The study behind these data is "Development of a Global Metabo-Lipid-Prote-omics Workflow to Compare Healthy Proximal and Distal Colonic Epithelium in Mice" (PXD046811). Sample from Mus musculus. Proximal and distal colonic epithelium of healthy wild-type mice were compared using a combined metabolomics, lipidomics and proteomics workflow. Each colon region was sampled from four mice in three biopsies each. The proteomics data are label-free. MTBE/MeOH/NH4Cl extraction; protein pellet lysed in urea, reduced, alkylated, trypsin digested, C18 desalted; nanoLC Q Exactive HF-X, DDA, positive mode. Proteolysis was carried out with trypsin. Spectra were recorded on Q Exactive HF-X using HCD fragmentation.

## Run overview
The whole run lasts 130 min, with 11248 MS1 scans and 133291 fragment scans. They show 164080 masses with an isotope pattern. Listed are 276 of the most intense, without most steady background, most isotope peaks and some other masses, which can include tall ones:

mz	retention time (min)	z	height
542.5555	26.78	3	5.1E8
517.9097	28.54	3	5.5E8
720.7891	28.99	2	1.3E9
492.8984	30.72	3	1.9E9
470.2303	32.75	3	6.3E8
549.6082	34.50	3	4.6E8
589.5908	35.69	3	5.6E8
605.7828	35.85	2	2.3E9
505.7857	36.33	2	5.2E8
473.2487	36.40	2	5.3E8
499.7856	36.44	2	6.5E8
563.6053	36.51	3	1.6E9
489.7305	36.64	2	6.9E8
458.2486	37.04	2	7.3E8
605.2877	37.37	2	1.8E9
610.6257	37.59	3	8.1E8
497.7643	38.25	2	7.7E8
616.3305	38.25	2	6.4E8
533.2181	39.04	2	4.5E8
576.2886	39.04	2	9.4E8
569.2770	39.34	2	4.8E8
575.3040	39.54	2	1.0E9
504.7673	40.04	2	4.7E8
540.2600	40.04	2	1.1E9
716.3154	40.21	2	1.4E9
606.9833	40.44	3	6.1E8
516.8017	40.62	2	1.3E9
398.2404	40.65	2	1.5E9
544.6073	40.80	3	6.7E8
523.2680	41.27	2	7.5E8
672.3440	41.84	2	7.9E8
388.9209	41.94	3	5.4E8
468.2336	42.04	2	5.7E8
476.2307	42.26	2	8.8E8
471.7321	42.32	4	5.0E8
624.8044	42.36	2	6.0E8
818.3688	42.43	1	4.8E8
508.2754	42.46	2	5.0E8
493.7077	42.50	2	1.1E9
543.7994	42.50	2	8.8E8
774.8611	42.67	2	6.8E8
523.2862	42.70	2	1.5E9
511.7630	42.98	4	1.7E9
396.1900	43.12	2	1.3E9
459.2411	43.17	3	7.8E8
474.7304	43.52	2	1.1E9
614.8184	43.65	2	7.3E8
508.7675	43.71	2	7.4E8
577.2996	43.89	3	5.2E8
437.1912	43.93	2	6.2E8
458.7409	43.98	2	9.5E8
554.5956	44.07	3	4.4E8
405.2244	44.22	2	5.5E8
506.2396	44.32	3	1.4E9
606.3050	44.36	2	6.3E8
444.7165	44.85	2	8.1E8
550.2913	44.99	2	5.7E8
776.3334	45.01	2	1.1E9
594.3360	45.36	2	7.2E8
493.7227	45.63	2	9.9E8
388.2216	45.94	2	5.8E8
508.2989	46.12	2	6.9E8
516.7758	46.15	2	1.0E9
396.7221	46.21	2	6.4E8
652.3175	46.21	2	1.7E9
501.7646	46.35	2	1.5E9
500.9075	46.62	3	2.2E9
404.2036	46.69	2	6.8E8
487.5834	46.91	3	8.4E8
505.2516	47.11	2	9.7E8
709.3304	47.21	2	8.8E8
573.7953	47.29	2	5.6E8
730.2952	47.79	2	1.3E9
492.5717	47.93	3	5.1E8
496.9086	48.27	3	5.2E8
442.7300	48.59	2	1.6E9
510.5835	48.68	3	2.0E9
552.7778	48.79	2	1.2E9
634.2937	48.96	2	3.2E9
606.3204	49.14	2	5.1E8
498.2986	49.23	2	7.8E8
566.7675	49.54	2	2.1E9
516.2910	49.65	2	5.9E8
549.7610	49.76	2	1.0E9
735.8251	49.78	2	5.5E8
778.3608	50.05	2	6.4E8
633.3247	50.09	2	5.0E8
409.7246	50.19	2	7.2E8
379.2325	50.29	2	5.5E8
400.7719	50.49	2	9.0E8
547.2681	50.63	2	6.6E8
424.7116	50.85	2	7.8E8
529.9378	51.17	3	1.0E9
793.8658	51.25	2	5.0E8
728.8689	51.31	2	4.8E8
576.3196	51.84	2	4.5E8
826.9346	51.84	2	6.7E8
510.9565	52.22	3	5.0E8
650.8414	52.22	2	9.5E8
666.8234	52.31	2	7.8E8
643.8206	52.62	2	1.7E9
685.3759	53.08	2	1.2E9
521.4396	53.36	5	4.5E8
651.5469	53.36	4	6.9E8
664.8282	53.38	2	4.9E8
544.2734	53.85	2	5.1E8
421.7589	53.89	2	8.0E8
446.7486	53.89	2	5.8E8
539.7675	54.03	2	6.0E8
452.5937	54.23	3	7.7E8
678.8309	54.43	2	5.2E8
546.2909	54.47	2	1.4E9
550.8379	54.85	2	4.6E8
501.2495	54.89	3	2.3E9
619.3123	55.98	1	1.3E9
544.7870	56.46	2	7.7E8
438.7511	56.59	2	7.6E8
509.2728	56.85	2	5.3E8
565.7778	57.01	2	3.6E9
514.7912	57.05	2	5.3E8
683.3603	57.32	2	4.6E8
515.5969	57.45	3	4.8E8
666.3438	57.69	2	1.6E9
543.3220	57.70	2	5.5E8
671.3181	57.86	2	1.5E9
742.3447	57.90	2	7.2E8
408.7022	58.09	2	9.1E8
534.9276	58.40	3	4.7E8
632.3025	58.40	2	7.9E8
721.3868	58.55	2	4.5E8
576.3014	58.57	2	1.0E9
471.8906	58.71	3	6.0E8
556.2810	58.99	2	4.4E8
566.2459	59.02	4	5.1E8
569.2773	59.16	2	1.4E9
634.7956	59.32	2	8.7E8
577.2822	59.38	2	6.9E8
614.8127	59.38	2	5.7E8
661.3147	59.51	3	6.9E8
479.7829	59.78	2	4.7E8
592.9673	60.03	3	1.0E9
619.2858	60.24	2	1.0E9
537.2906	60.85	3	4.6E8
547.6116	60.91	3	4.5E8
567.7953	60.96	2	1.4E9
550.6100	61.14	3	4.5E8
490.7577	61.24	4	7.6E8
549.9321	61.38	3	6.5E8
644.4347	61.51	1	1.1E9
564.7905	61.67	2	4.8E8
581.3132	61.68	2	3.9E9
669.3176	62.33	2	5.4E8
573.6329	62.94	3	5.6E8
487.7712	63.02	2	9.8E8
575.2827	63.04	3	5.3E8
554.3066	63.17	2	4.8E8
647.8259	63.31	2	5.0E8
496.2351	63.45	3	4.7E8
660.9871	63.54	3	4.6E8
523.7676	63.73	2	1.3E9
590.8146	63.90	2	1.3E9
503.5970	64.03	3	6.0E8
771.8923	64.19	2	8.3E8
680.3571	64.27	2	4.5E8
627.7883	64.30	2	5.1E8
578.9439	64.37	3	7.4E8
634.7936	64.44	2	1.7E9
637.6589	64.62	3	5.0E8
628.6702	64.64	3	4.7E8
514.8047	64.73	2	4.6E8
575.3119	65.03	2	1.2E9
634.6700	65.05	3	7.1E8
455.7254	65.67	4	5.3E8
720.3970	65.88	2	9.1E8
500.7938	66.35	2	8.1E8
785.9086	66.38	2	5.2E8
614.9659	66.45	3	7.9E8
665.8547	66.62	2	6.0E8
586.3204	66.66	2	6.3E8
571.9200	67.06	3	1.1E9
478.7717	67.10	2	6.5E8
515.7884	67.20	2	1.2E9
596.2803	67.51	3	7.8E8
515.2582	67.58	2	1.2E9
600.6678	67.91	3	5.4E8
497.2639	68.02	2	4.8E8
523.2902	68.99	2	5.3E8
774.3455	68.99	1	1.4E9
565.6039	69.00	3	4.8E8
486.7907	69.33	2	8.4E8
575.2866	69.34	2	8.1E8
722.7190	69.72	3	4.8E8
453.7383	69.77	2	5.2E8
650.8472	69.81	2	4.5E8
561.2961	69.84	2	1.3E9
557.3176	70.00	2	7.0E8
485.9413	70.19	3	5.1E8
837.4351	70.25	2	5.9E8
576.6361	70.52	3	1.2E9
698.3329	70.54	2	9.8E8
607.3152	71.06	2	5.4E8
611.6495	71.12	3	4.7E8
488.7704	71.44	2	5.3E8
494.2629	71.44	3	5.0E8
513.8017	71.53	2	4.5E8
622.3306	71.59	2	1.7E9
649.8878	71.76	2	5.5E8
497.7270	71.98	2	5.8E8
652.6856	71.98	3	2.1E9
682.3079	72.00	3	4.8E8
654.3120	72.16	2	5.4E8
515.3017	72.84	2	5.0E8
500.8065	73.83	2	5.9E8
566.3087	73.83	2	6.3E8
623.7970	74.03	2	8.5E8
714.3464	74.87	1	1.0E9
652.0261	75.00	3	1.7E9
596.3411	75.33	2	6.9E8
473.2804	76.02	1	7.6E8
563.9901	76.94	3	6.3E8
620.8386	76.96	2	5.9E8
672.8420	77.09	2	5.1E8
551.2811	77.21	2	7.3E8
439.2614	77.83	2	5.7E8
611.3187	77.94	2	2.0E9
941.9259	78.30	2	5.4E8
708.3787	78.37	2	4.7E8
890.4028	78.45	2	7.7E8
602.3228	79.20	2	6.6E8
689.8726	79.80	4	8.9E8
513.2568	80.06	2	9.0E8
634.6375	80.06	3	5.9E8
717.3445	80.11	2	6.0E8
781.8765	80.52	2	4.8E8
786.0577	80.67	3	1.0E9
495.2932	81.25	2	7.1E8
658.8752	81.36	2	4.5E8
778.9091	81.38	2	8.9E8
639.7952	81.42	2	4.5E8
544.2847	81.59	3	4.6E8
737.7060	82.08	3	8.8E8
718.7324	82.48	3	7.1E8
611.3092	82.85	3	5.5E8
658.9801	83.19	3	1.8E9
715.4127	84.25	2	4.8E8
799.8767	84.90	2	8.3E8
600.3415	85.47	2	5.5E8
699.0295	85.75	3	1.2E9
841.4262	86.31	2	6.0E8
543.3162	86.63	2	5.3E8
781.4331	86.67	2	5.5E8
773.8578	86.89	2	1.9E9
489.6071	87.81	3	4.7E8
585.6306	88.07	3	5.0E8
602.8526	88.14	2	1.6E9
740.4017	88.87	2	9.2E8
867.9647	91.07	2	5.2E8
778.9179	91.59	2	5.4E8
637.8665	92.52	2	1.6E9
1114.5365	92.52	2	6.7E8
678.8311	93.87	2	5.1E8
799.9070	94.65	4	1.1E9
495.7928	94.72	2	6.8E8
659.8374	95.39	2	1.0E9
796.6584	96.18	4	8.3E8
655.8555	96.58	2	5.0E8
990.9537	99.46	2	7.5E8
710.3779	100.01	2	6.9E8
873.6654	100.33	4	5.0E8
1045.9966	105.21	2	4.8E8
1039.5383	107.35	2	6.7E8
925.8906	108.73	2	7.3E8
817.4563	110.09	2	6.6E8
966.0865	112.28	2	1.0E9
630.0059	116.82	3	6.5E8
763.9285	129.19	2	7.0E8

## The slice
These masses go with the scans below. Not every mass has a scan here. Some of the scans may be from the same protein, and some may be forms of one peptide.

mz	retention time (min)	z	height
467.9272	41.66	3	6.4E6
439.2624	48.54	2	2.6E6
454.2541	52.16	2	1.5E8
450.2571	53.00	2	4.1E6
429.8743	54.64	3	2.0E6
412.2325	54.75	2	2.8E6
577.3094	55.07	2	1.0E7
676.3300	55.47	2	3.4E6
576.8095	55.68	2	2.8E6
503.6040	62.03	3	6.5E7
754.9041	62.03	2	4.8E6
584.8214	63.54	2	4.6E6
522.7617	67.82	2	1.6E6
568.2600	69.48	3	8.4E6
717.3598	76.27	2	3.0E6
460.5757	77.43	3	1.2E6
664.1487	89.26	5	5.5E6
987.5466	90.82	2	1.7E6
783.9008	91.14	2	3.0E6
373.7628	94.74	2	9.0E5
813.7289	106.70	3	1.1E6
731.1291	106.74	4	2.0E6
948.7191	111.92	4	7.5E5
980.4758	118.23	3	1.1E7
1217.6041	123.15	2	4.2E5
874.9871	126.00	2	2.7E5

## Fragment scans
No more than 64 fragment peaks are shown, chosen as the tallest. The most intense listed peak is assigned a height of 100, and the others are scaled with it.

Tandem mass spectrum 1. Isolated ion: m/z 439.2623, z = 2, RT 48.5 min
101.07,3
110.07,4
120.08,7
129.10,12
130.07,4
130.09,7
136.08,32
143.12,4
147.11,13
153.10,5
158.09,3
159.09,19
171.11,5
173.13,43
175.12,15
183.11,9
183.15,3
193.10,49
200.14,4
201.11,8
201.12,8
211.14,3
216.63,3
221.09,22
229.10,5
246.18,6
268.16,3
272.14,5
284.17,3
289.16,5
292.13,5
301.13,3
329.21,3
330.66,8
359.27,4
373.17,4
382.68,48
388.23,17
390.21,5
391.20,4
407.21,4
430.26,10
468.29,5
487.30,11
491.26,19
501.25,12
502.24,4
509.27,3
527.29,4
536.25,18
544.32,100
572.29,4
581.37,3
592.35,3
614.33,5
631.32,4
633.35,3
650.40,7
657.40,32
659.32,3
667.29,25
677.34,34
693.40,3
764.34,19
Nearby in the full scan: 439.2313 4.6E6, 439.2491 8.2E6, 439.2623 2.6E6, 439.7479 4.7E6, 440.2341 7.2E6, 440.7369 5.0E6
Ranking:
* QVYQIVK (0.75)
Ion assignments: 136.08 [Y immonium] | 147.11 [y(1)] | 501.25 [b(4)-18] | 129.10 [y(1)-18] | 430.26 [prec-18^2] | 130.09 [y(1)-17] | 246.18 [y(2)] | 614.33 [b(5)-18] | 200.14 [a(2)] | 391.20 [b(3)] | 359.27 [y(3)] | 101.07 [a(1)]
Probable second peptide in the scan: GYIGVVNR (2+, m/z 439.25): 175.12 [y(1)] | 221.09 [b(2)] | 289.16 [y(2)] | 388.23 [y(3)] | 487.30 [y(4)] | 544.32 [y(5)] | 657.40 [y(6)]

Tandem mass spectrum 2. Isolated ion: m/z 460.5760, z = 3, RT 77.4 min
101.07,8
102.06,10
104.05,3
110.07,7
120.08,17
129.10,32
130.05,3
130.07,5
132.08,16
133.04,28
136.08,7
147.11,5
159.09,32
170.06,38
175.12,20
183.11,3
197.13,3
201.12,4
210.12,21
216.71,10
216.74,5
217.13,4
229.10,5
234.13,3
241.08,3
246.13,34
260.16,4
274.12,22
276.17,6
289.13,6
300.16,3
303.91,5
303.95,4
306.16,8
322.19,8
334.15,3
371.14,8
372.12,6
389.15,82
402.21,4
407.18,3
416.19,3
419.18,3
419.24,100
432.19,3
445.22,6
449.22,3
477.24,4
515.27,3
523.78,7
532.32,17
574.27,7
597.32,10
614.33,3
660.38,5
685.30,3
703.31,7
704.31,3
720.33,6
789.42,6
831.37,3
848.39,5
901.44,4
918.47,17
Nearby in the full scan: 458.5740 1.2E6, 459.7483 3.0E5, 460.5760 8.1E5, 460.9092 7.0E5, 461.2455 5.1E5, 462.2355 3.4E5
Ranking:
* WFKEEQLPFR (0.99)
Ion assignments: 419.24 [y(3)] | 159.09 [W immonium] | 210.12 [y(3)^2] | 175.12 [y(1)] | 918.47 [y(7)] | 120.08 [F immonium] | 532.32 [y(4)] | 102.06 [E immonium] | 597.32 [y(9)^2] | 306.16 [a(2)] | 322.19 [y(2)] | 101.07 [Q immonium] | 574.27 [b(4)-17] | 523.78 [y(8)^2] | 703.31 [b(5)-17] | 789.42 [y(6)] | 445.22 [b(3)-17] | 276.17 [internal-FK] | 720.33 [b(5)] | 848.39 [b(6)] | 660.38 [y(5)] | 402.21 [y(3)-17] | 901.44 [y(7)-17] | 515.27 [y(8)-17^2] | 831.37 [b(6)-17] | 334.15 [b(2)] | 416.19 [b(6)-17^2]

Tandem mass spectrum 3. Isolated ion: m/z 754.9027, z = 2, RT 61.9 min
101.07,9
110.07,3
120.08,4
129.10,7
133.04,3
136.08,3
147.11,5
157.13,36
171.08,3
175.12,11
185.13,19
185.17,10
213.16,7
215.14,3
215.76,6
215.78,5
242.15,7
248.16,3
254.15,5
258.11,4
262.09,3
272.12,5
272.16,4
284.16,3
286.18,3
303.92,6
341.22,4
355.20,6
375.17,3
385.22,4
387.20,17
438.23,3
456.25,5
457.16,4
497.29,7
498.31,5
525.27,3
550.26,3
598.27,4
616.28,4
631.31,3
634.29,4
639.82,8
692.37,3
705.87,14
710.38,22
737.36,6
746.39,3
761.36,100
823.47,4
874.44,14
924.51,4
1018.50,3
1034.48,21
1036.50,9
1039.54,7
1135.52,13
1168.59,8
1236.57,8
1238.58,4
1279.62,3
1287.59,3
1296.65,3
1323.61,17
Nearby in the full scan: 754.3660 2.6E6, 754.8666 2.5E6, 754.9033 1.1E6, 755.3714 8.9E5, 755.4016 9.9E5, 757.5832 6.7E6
Ranking:
* VLQEDTLPDLHTK (0.99)
Ion assignments: 710.38 [y(6)] | 185.17 [a(2)] | 101.07 [Q immonium] | 639.82 [y(11)-18^2] | 1168.59 [y(10)] | 1039.54 [y(9)] | 213.16 [b(2)] | 129.10 [y(1)-18] | 498.31 [y(4)] | 147.11 [y(1)] | 385.22 [y(3)] | 924.51 [y(8)] | 341.22 [b(3)] | 823.47 [y(7)] | 1296.65 [y(11)] | 248.16 [y(2)] | 692.37 [y(6)-18] | 1279.62 [y(11)-17] | 110.07 [H immonium] | 746.39 [prec-17^2]
Probable second peptide in the scan: AISTTC(+57.02)IPNYPDR (2+, m/z 754.37): 175.12 [y(1)] | 185.13 [b(2)] | 272.16 [b(3)] | 387.20 [y(3)] | 550.26 [y(4)] | 634.29 [b(6)] | 761.36 [y(6)] | 874.44 [y(7)] | 1034.48 [y(8)] | 1135.52 [y(9)] | 1236.57 [y(10)] | 1323.61 [y(11)]

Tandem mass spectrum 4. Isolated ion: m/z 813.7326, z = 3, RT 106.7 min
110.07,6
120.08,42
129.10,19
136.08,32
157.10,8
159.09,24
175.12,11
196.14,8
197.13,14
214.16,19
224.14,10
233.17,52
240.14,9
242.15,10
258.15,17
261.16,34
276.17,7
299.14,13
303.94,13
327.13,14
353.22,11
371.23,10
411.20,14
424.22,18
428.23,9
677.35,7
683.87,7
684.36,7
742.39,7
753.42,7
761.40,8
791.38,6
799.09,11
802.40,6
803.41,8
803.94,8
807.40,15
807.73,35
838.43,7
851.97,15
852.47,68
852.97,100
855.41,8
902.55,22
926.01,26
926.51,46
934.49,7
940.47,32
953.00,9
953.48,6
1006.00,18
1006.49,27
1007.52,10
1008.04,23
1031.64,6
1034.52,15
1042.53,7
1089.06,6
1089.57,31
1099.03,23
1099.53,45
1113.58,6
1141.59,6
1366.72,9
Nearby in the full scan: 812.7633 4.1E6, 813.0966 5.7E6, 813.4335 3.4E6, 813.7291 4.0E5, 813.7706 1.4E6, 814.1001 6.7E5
Ranking:
* QLWMGLQNDRFDQFWAINR isolated at M+1 (0.90)
Ion assignments: 1099.53 [y(17)^2+i] | 120.08 [F immonium] | 807.73 [prec-17^3] | 940.47 [y(15)^2] | 159.09 [W immonium] | 1099.03 [y(17)^2] | 214.16 [a(2)] | 1006.00 [y(16)^2] | 807.40 [prec-18^3] | 411.20 [b(3)-17] | 175.12 [y(1)] | 242.15 [b(2)] | 224.14 [b(2)-18] | 428.23 [b(3)] | 855.41 [y(13)^2] | 934.49 [y(7)] | 953.48 [b(8)-18] | 791.38 [y(12)^2]

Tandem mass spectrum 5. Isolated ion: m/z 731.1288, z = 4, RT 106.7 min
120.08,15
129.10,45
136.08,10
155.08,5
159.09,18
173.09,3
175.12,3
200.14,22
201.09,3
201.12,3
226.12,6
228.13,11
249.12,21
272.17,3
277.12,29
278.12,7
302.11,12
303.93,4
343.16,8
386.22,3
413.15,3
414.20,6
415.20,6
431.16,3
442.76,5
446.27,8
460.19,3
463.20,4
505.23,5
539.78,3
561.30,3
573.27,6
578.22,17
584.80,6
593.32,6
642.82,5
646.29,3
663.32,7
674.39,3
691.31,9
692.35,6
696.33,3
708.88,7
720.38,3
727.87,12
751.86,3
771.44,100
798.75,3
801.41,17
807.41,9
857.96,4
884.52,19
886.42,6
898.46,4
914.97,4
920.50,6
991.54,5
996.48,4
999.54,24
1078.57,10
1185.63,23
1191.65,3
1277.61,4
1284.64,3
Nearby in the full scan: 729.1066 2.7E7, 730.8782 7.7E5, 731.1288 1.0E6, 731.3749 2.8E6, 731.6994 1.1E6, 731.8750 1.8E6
Ranking:
* VFSVSSLSLASLN(+0.98)TGDSESVHSGKRTPR isolated at M+2 (0.40)
* VFSVSSLSLASLNTGDSESVHSGKRTPR isolated at M+3 (0.15)
* KELFRPIENKEDAFVNSLQVASC(+57.02)AR (0.05)
Ion assignments under the best match: 120.08 [F immonium] | 1078.57 [b(11)] | 807.41 [b(8)] | 920.50 [b(9)] | 991.54 [b(10)] | 272.17 [y(2)] | 175.12 [y(1)] | 720.38 [b(7)] | 1284.64 [y(25)-18^2] | 1191.65 [b(12)]

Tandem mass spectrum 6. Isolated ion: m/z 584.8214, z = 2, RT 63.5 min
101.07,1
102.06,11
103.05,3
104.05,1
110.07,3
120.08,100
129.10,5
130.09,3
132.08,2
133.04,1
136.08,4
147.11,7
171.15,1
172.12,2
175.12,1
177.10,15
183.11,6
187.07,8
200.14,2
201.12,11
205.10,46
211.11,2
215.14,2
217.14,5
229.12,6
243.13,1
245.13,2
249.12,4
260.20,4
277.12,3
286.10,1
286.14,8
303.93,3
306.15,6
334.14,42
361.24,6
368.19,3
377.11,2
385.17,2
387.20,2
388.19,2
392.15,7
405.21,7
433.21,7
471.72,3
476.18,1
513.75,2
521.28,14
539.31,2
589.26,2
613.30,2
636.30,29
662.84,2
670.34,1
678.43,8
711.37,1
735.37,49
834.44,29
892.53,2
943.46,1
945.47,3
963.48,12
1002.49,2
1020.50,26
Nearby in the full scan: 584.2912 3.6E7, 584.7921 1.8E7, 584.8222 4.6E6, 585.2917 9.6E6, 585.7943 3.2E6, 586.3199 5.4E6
Ranking:
* FEDVPIAHIK (0.98)
Ion assignments: 120.08 [F immonium] | 102.06 [E immonium] | 678.43 [y(6)] | 392.15 [b(3)] | 147.11 [y(1)] | 129.10 [y(1)-18] | 260.20 [y(2)] | 249.12 [a(2)] | 277.12 [b(2)] | 130.09 [y(1)-17] | 110.07 [H immonium] | 892.53 [y(8)]

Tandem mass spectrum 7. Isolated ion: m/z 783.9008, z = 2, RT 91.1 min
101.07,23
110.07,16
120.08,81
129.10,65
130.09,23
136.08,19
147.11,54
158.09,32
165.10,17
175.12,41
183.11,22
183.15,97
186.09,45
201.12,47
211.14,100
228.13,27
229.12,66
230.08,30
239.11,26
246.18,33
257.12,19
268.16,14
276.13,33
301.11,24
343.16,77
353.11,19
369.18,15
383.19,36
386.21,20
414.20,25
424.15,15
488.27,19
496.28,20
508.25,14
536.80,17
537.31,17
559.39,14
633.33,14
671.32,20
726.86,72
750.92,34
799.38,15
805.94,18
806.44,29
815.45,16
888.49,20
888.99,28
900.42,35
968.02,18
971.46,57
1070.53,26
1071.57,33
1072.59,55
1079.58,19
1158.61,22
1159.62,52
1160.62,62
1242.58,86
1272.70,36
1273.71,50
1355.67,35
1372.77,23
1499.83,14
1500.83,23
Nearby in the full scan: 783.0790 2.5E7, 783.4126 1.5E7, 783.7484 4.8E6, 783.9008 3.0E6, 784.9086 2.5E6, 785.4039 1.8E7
Ranking: unidentified

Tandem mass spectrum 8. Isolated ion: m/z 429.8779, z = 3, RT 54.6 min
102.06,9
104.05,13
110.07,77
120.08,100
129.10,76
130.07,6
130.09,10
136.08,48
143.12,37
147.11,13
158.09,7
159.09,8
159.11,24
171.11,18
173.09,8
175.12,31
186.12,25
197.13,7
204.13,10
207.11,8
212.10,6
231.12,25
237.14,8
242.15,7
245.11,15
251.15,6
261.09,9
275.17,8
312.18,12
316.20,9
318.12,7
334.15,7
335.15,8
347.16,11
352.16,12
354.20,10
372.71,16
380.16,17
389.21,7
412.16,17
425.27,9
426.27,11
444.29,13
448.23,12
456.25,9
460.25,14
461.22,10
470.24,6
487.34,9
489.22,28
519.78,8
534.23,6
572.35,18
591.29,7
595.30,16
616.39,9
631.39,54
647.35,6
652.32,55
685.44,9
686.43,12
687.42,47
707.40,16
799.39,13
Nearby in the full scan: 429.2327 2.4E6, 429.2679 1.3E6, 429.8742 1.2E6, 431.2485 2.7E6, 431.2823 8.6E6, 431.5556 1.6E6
Ranking:
* HVDHFGFIC(+57.02)R (0.90)
Ion assignments: 120.08 [F immonium] | 110.07 [H immonium] | 652.32 [y(5)] | 175.12 [y(1)] | 489.22 [b(4)] | 595.30 [y(4)] | 245.11 [b(4)^2] | 799.39 [y(6)] | 352.16 [b(3)] | 448.23 [y(3)] | 347.16 [b(6)^2] | 461.22 [a(4)] | 335.15 [y(2)] | 237.14 [b(2)] | 334.15 [b(3)-18] | 318.12 [y(2)-17] | 158.09 [y(1)-17]
Probable second peptide in the scan: LKHYGPGWVSMANAGK (4+, m/z 429.72): 147.11 [y(1)] | 204.13 [y(2)] | 275.17 [y(3)] | 389.21 [y(4)] | 460.25 [y(5)] | 591.29 [y(6)]

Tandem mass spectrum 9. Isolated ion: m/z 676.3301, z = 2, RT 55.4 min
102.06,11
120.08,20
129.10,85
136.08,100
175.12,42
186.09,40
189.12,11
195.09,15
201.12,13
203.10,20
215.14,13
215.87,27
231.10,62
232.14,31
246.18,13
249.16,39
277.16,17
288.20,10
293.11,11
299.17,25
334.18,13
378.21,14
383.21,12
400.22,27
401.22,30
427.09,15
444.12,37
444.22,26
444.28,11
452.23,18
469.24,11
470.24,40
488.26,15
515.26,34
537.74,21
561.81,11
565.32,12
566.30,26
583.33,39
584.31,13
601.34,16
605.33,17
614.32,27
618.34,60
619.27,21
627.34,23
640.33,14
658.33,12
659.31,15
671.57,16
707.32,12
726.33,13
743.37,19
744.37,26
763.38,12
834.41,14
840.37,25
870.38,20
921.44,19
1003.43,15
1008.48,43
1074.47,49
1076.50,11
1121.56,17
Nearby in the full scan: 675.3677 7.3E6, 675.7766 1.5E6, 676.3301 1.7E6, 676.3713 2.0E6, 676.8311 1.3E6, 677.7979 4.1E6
Ranking:
* TEISSAQMDTIR (0.99)
Ion assignments: 231.10 [b(2)] | 1008.48 [y(9)] | 175.12 [y(1)] | 203.10 [a(2)] | 921.44 [y(8)] | 1121.56 [y(10)] | 834.41 [y(7)] | 763.38 [y(6)] | 102.06 [E immonium] | 288.20 [y(2)]

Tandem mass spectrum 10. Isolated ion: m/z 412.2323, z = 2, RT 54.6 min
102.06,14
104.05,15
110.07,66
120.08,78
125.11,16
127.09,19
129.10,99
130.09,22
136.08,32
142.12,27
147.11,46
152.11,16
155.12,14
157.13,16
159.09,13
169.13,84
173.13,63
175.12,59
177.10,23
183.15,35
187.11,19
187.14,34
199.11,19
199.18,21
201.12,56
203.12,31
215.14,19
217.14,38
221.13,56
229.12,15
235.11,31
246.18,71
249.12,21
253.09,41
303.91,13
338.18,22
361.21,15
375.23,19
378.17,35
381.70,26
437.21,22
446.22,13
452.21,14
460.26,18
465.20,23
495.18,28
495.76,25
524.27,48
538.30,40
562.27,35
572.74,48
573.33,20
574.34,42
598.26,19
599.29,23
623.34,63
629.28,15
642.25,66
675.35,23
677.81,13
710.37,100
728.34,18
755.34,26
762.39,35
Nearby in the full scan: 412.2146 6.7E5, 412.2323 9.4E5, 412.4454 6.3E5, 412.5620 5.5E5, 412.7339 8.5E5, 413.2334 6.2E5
Ranking:
* LSVYDVK (0.98)
Ion assignments: 710.37 [y(6)] | 129.10 [y(1)-18] | 246.18 [y(2)] | 623.34 [y(5)] | 173.13 [a(2)] | 201.12 [b(2)] | 524.27 [y(4)] | 147.11 [y(1)] | 378.17 [internal-VYD] | 136.08 [Y immonium] | 465.20 [internal-SVYD] | 130.09 [y(1)-17] | 361.21 [y(3)]

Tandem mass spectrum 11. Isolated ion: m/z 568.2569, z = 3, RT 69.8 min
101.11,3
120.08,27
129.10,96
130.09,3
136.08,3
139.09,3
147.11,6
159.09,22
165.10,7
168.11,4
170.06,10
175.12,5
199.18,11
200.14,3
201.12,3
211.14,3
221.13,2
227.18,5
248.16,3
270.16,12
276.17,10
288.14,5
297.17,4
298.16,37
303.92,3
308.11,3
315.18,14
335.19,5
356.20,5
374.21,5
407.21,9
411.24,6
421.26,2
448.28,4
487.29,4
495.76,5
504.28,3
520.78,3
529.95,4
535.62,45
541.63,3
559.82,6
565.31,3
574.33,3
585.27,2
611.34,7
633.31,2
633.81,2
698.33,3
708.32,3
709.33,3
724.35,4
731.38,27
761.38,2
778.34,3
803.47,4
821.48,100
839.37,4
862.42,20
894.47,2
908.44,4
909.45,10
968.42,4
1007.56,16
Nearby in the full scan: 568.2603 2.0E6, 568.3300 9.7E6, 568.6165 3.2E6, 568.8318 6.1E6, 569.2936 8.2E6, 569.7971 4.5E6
Ranking:
* FC(+57.02)EVAKEN(+0.98)GMDVFR (0.85)
Ion assignments: 120.08 [F immonium] | 175.12 [y(1)] | 724.35 [y(6)] | 968.42 [y(8)] | 839.37 [y(7)] | 698.33 [y(12)^2] | 778.34 [y(13)^2] | 308.11 [b(2)] | 101.11 [K immonium] | 633.81 [y(11)^2] | 421.26 [y(3)]

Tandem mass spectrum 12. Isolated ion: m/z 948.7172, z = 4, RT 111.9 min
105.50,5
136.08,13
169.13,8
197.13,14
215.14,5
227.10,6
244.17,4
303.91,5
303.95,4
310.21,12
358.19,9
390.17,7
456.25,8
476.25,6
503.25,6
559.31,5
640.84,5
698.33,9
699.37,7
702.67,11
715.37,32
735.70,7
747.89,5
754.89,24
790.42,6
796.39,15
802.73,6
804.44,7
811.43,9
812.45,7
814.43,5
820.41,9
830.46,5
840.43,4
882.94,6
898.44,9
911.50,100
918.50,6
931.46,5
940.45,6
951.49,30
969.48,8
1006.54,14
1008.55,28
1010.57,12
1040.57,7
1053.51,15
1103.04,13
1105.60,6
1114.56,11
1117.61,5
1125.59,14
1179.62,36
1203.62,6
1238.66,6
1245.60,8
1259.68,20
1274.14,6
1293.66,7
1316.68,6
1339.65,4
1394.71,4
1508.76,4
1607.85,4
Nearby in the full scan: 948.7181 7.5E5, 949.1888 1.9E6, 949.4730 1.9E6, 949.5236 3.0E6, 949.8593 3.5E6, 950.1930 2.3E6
Ranking:
* ELEKDLIDRHGEEVTPEDVLSAAMYPDVFAQFK (0.60)
Ion assignments: 951.49 [y(8)] | 1053.51 [b(18)^2] | 136.08 [Y immonium] | 1103.04 [b(19)^2] | 1114.56 [y(9)] | 702.67 [b(18)^3] | 1245.60 [y(10)] | 735.70 [b(19)^3] | 1274.14 [b(23)^2] | 476.25 [y(8)^2] | 882.94 [b(15)^2] | 215.14 [a(2)] | 931.46 [b(16)^2] | 1339.65 [b(24)^2]
Probable second peptide in the scan: LTLPEYLPPHAVIYIDVPVPEVQSR (3+, m/z 949.19): 715.37 [y(6)] | 911.50 [y(8)] | 1010.57 [y(9)] | 1125.59 [y(10)]

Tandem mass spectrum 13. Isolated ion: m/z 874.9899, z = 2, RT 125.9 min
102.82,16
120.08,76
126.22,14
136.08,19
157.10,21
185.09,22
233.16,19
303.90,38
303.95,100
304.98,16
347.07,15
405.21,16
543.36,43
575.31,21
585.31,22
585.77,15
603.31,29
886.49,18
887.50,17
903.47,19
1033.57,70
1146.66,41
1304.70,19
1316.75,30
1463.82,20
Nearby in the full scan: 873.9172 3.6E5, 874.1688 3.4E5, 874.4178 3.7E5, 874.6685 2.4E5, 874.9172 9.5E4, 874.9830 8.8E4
Ranking:
* SPTFGLLFDIDGVLVR (0.90)
Ion assignments: 120.08 [F immonium] | 1033.57 [y(9)] | 543.36 [y(5)] | 1146.66 [y(10)] | 1316.75 [y(12)] | 603.31 [b(6)] | 585.31 [b(6)-18] | 185.09 [b(2)] | 157.10 [a(2)] | 575.31 [a(6)] | 1463.82 [y(13)] | 886.49 [y(8)]

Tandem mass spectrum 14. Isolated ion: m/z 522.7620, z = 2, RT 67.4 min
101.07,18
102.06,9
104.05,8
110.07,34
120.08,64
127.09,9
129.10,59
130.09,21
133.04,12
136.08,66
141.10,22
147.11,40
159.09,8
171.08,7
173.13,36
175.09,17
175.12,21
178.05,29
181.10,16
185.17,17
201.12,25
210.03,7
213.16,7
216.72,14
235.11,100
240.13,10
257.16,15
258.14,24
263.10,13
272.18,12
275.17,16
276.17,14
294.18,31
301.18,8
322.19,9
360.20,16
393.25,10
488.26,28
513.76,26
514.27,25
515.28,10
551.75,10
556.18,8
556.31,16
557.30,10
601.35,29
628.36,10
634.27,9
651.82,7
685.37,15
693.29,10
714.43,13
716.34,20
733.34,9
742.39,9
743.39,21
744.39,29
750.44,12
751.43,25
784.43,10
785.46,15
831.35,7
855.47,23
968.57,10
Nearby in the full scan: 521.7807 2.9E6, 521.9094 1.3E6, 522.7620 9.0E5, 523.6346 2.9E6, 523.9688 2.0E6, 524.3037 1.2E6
Ranking:
* QSLC(+57.02)YVFK (0.99)
Ion assignments: 136.08 [Y immonium] | 120.08 [F immonium] | 129.10 [y(1)-18] | 147.11 [y(1)] | 294.18 [y(2)] | 513.76 [prec-18^2] | 130.09 [y(1)-17] | 716.34 [y(5)] | 101.07 [a(1)] | 556.31 [y(4)] | 276.17 [y(2)-18] | 133.04 [C(cam) immonium] | 393.25 [y(3)] | 733.34 [b(6)-18] | 634.27 [b(5)-18]
Probable second peptide in the scan: LSRQEAVALLQGQR (3+, m/z 523.63): 175.12 [y(1)] | 201.12 [b(2)] | 360.20 [y(3)] | 488.26 [y(4)] | 685.37 [b(6)] | 855.47 [b(8)]

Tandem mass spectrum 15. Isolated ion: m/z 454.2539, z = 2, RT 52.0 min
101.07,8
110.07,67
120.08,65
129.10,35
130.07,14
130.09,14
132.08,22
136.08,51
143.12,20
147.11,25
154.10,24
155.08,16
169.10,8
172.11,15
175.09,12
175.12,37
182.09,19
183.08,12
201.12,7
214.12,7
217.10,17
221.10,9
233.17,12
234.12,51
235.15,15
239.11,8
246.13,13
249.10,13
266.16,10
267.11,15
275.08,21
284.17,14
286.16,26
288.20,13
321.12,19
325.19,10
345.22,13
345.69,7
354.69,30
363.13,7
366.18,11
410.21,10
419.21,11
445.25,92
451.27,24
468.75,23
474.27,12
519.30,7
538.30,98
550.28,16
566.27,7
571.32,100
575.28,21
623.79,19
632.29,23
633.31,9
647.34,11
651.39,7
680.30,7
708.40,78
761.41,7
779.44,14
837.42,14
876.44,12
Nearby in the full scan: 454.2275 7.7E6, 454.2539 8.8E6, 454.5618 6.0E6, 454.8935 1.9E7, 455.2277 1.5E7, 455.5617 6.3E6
Ranking:
* QAGLSYIR (0.99)
Ion assignments: 538.30 [y(4)] | 445.25 [prec-18^2] | 708.40 [y(6)] | 136.08 [Y immonium] | 175.12 [y(1)] | 451.27 [y(3)] | 182.09 [b(2)-18] | 172.11 [a(2)] | 779.44 [y(7)] | 288.20 [y(2)] | 183.08 [b(2)-17] | 101.07 [a(1)] | 239.11 [b(3)-18] | 651.39 [y(5)]

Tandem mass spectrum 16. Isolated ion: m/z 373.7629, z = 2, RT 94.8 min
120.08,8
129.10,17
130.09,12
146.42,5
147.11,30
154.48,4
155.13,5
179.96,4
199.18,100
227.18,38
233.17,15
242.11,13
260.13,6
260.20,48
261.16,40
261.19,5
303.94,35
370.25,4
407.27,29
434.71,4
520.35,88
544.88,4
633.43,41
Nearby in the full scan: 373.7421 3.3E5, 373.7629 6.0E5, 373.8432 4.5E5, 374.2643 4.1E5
Ranking: unassigned

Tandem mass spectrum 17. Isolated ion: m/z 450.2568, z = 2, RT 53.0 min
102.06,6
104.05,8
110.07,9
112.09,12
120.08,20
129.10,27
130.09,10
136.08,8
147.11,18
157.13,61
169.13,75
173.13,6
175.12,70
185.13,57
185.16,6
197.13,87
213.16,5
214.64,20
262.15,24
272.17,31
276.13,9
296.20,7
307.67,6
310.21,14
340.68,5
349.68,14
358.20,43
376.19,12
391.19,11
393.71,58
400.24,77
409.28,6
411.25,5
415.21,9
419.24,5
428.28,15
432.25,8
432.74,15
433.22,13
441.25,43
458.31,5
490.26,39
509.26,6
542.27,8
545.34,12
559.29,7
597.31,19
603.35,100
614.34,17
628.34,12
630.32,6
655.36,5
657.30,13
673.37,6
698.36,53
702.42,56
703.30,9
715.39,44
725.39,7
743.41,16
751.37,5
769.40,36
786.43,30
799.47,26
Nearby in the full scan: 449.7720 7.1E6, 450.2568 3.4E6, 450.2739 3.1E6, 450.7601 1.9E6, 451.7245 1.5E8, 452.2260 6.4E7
Ranking:
* RLETQPR (0.85)
Ion assignments: 175.12 [y(1)] | 441.25 [prec-18^2] | 272.17 [y(2)] | 743.41 [y(6)] | 628.34 [b(5)] | 112.09 [R-17 immonium] | 725.39 [b(6)] | 102.06 [E immonium] | 630.32 [y(5)]
Probable second peptide in the scan: VPVLVESR (2+, m/z 449.77): 197.13 [b(2)] | 262.15 [y(2)] | 296.20 [b(3)] | 391.19 [y(3)] | 409.28 [b(4)] | 490.26 [y(4)] | 603.35 [y(5)] | 702.42 [y(6)] | 799.47 [y(7)]

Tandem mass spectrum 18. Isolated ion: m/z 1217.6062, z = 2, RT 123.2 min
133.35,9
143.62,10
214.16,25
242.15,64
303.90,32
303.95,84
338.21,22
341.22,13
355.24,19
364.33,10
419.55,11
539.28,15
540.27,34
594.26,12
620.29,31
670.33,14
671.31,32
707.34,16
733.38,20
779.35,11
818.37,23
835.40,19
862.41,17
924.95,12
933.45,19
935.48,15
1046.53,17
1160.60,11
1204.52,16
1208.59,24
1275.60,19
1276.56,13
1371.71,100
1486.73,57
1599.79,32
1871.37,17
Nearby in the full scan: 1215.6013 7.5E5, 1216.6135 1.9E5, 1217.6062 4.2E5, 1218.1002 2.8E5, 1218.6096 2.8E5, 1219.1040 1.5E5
Ranking:
* QILSDMFIDPDLLAELSEEQK (0.99)
Ion assignments: 1371.71 [y(12)] | 242.15 [b(2)] | 1486.73 [y(13)] | 540.27 [b(5)-17] | 671.31 [b(6)-17] | 1599.79 [y(14)] | 620.29 [y(5)] | 214.16 [a(2)] | 1208.59 [prec-18^2] | 818.37 [b(7)-17] | 338.21 [b(3)-17] | 733.38 [y(6)] | 355.24 [b(3)] | 933.45 [y(8)] | 1275.60 [b(11)] | 835.40 [b(7)] | 1046.53 [y(9)] | 862.41 [y(7)] | 539.28 [b(5)-18] | 670.33 [b(6)-18]

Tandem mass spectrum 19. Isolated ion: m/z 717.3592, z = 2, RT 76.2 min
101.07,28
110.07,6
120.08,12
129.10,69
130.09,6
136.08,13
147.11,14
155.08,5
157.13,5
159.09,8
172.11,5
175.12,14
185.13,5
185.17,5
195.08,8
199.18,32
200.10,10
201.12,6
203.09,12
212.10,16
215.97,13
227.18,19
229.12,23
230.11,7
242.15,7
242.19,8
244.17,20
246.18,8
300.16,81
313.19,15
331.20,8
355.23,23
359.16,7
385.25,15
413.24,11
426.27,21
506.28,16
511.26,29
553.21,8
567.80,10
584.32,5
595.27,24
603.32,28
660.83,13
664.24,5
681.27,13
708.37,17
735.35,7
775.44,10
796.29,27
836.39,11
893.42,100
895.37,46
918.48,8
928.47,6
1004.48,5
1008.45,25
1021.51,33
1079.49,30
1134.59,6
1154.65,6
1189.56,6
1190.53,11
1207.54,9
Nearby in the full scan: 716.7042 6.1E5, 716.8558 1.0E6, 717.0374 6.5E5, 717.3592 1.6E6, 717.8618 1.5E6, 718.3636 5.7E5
Ranking:
* LLQAIVDQC(+57.02)MDK (0.99)
Ion assignments: 129.10 [y(1)-18] | 895.37 [y(7)] | 199.18 [a(2)] | 1079.49 [y(9)] | 101.07 [Q immonium] | 796.29 [y(6)] | 1008.45 [y(8)] | 595.27 [y(10)-18^2] | 355.23 [b(3)] | 426.27 [b(4)] | 227.18 [b(2)] | 313.19 [internal-LQA] | 147.11 [y(1)] | 681.27 [y(5)] | 1190.53 [y(10)-17] | 1207.54 [y(10)] | 553.21 [y(4)] | 130.09 [y(1)-17] | 664.24 [y(5)-17]

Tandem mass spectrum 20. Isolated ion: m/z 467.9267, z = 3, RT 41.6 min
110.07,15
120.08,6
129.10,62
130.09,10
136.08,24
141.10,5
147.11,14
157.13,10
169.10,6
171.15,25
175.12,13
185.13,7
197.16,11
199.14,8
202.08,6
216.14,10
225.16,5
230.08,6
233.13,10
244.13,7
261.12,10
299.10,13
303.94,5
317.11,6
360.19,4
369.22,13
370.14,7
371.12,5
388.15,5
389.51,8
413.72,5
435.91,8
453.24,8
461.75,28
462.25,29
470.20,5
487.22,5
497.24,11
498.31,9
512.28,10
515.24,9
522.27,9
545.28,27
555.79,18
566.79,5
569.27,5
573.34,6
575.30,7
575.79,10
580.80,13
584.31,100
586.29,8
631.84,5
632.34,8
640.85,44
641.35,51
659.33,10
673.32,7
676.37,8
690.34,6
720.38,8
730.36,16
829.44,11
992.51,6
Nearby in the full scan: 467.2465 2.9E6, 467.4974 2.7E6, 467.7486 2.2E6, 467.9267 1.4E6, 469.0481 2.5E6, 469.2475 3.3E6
Ranking:
* KIAPYVAHNFNK (0.99)
Ion assignments: 129.10 [y(1)-18] | 462.25 [prec-17^3] | 545.28 [y(9)^2] | 136.08 [Y immonium] | 730.36 [y(6)] | 110.07 [H immonium] | 147.11 [y(1)] | 580.80 [y(10)^2] | 829.44 [y(7)] | 659.33 [y(5)] | 130.09 [y(1)-17] | 522.27 [y(4)] | 244.13 [y(2)-17] | 573.34 [b(5)] | 120.08 [F immonium] | 992.51 [y(8)] | 225.16 [b(2)-17] | 360.19 [internal-PYV]

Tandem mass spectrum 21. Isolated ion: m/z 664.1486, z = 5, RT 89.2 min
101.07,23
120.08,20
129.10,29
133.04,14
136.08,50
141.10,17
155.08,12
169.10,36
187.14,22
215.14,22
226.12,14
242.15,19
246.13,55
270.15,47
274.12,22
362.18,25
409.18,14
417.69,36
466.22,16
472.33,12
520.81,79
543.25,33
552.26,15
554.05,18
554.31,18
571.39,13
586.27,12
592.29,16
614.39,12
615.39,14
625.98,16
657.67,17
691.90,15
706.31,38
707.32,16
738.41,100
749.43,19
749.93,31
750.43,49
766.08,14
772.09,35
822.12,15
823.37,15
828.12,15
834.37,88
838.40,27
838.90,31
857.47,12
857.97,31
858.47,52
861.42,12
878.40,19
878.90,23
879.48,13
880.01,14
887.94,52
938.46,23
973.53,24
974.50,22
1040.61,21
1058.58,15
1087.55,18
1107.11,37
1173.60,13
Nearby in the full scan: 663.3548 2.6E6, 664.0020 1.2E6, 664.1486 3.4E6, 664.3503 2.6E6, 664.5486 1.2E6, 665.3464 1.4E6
Ranking: none found

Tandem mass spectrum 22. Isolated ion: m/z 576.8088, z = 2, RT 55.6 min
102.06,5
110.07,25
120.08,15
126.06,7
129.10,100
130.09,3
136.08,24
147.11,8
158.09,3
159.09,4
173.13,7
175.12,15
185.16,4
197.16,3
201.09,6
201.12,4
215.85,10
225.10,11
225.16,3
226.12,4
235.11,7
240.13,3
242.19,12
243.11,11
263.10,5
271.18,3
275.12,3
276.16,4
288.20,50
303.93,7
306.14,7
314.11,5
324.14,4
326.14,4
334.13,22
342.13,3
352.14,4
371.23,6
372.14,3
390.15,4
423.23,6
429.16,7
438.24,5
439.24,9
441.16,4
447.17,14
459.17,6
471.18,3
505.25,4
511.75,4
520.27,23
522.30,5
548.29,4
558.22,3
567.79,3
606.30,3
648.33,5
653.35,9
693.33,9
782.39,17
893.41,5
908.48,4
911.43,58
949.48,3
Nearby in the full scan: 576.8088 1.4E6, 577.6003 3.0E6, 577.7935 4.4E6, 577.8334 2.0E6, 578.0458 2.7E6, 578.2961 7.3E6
Ranking:
* LKEEMVTFR (0.99)
Ion assignments: 911.43 [y(7)] | 520.27 [y(8)^2] | 782.39 [y(6)] | 175.12 [y(1)] | 120.08 [F immonium] | 242.19 [b(2)] | 653.35 [y(5)] | 371.23 [b(3)] | 423.23 [y(3)] | 522.30 [y(4)] | 102.06 [E immonium] | 893.41 [y(7)-18] | 511.75 [y(8)-17^2] | 158.09 [y(1)-17] | 225.16 [b(2)-17]

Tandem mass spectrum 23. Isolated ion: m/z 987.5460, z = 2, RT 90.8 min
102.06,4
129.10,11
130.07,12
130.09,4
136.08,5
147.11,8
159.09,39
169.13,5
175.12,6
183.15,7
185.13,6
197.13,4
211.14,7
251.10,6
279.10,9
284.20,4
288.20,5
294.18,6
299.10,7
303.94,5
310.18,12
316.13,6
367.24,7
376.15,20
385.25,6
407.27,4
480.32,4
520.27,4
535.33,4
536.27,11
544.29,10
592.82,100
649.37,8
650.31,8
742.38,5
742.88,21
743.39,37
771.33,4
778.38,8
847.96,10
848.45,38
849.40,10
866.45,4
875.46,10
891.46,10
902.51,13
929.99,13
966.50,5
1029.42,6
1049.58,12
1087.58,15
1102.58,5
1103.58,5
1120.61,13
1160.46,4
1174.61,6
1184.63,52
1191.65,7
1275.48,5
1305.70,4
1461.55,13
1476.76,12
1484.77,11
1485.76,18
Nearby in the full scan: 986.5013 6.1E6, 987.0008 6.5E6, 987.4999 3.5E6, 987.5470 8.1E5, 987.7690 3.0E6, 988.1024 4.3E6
Ranking:
* ALVTLGNNAAFSTNQAIIR (0.99)
Ion assignments: 1120.61 [y(10)] | 902.51 [y(8)] | 1476.76 [y(14)] | 1049.58 [y(9)] | 1191.65 [y(11)] | 367.24 [b(4)-18] | 185.13 [b(2)] | 385.25 [b(4)] | 175.12 [y(1)] | 288.20 [y(2)] | 1103.58 [y(10)-17] | 1305.70 [y(12)] | 284.20 [b(3)] | 480.32 [b(5)-18]
Probable second peptide in the scan: KPEDWDEEMDGEWEPPVIQNPEYK (3+, m/z 987.44): 147.11 [y(1)] | 310.18 [y(2)] | 771.33 [b(6)] | 778.38 [y(6)] | 891.46 [y(7)] | 1029.42 [b(8)] | 1087.58 [y(9)] | 1160.46 [b(9)] | 1184.63 [y(10)] | 1275.48 [b(10)] | 1461.55 [b(12)]

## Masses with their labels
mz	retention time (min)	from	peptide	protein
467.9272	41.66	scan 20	KIAPYVAHNFNK	Pc
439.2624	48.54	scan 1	QVYQIVK (uncertain)	-
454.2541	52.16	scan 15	QAGLSYIR	Atp5f1e
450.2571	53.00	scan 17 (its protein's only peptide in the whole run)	RLETQPR	Tbc1d17 (rests on one peptide)
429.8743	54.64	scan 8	HVDHFGFIC(+57.02)R	Tbc1d1 (or a close relative)
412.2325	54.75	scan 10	LSVYDVK	Inpp4a
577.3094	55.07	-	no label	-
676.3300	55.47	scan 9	TEISSAQMDTIR	Sh2d4a
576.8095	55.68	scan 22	LKEEMVTFR	Slc26a2
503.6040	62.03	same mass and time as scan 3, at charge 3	VLQEDTLPDLHTK	Bsg
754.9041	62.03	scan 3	VLQEDTLPDLHTK	Bsg
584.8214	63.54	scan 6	FEDVPIAHIK	Mrps11
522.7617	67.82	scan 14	QSLC(+57.02)YVFK	Tbc1d1
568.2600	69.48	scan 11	FC(+57.02)EVAKEN(+0.98)GMDVFR	Pc
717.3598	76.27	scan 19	LLQAIVDQC(+57.02)MDK	Sptlc1
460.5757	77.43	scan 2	WFKEEQLPFR	Sh2d4a
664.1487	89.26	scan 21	no label	-
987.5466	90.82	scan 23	ALVTLGNNAAFSTNQAIIR	Armc10
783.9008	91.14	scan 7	no label	-
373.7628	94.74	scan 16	no label	-
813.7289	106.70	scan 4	QLWMGLQNDRFDQFWAINR isolated at M+1	Atg5
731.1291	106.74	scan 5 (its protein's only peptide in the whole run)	VFSVSSLSLASLN(+0.98)TGDSESVHSGKRTPR isolated at M+2 (only a guess)	Camsap2, if the peptide is right (rests on one peptide)
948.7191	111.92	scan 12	ELEKDLIDRHGEEVTPEDVLSAAMYPDVFAQFK (uncertain)	Pc, if the peptide is right
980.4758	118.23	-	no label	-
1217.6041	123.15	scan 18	QILSDMFIDPDLLAELSEEQK	Sh2d4a
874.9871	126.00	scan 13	SPTFGLLFDIDGVLVR	Hdhd5

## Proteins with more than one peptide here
- Scans 2, 9 and 18: 3 peptides of SH2 domain-containing protein 4A (Sh2d4a, Q9D7V1). These scans cover residues 4-24 and 281-302 of its 421 residues.
- Scans 8 and 14: 2 peptides of TBC1 domain family member 1 (Tbc1d1, Q60949). These scans cover residues 126-133 and 320-329 of its 1255 residues. 1 of the peptides could also come from a close relative.
- Scans 11 and 20: 2 peptides of Pyruvate carboxylase, mitochondrial (Pc, Q05920). These scans cover residues 589-600 and 662-675 of its 1178 residues. Scan 12 may belong here too.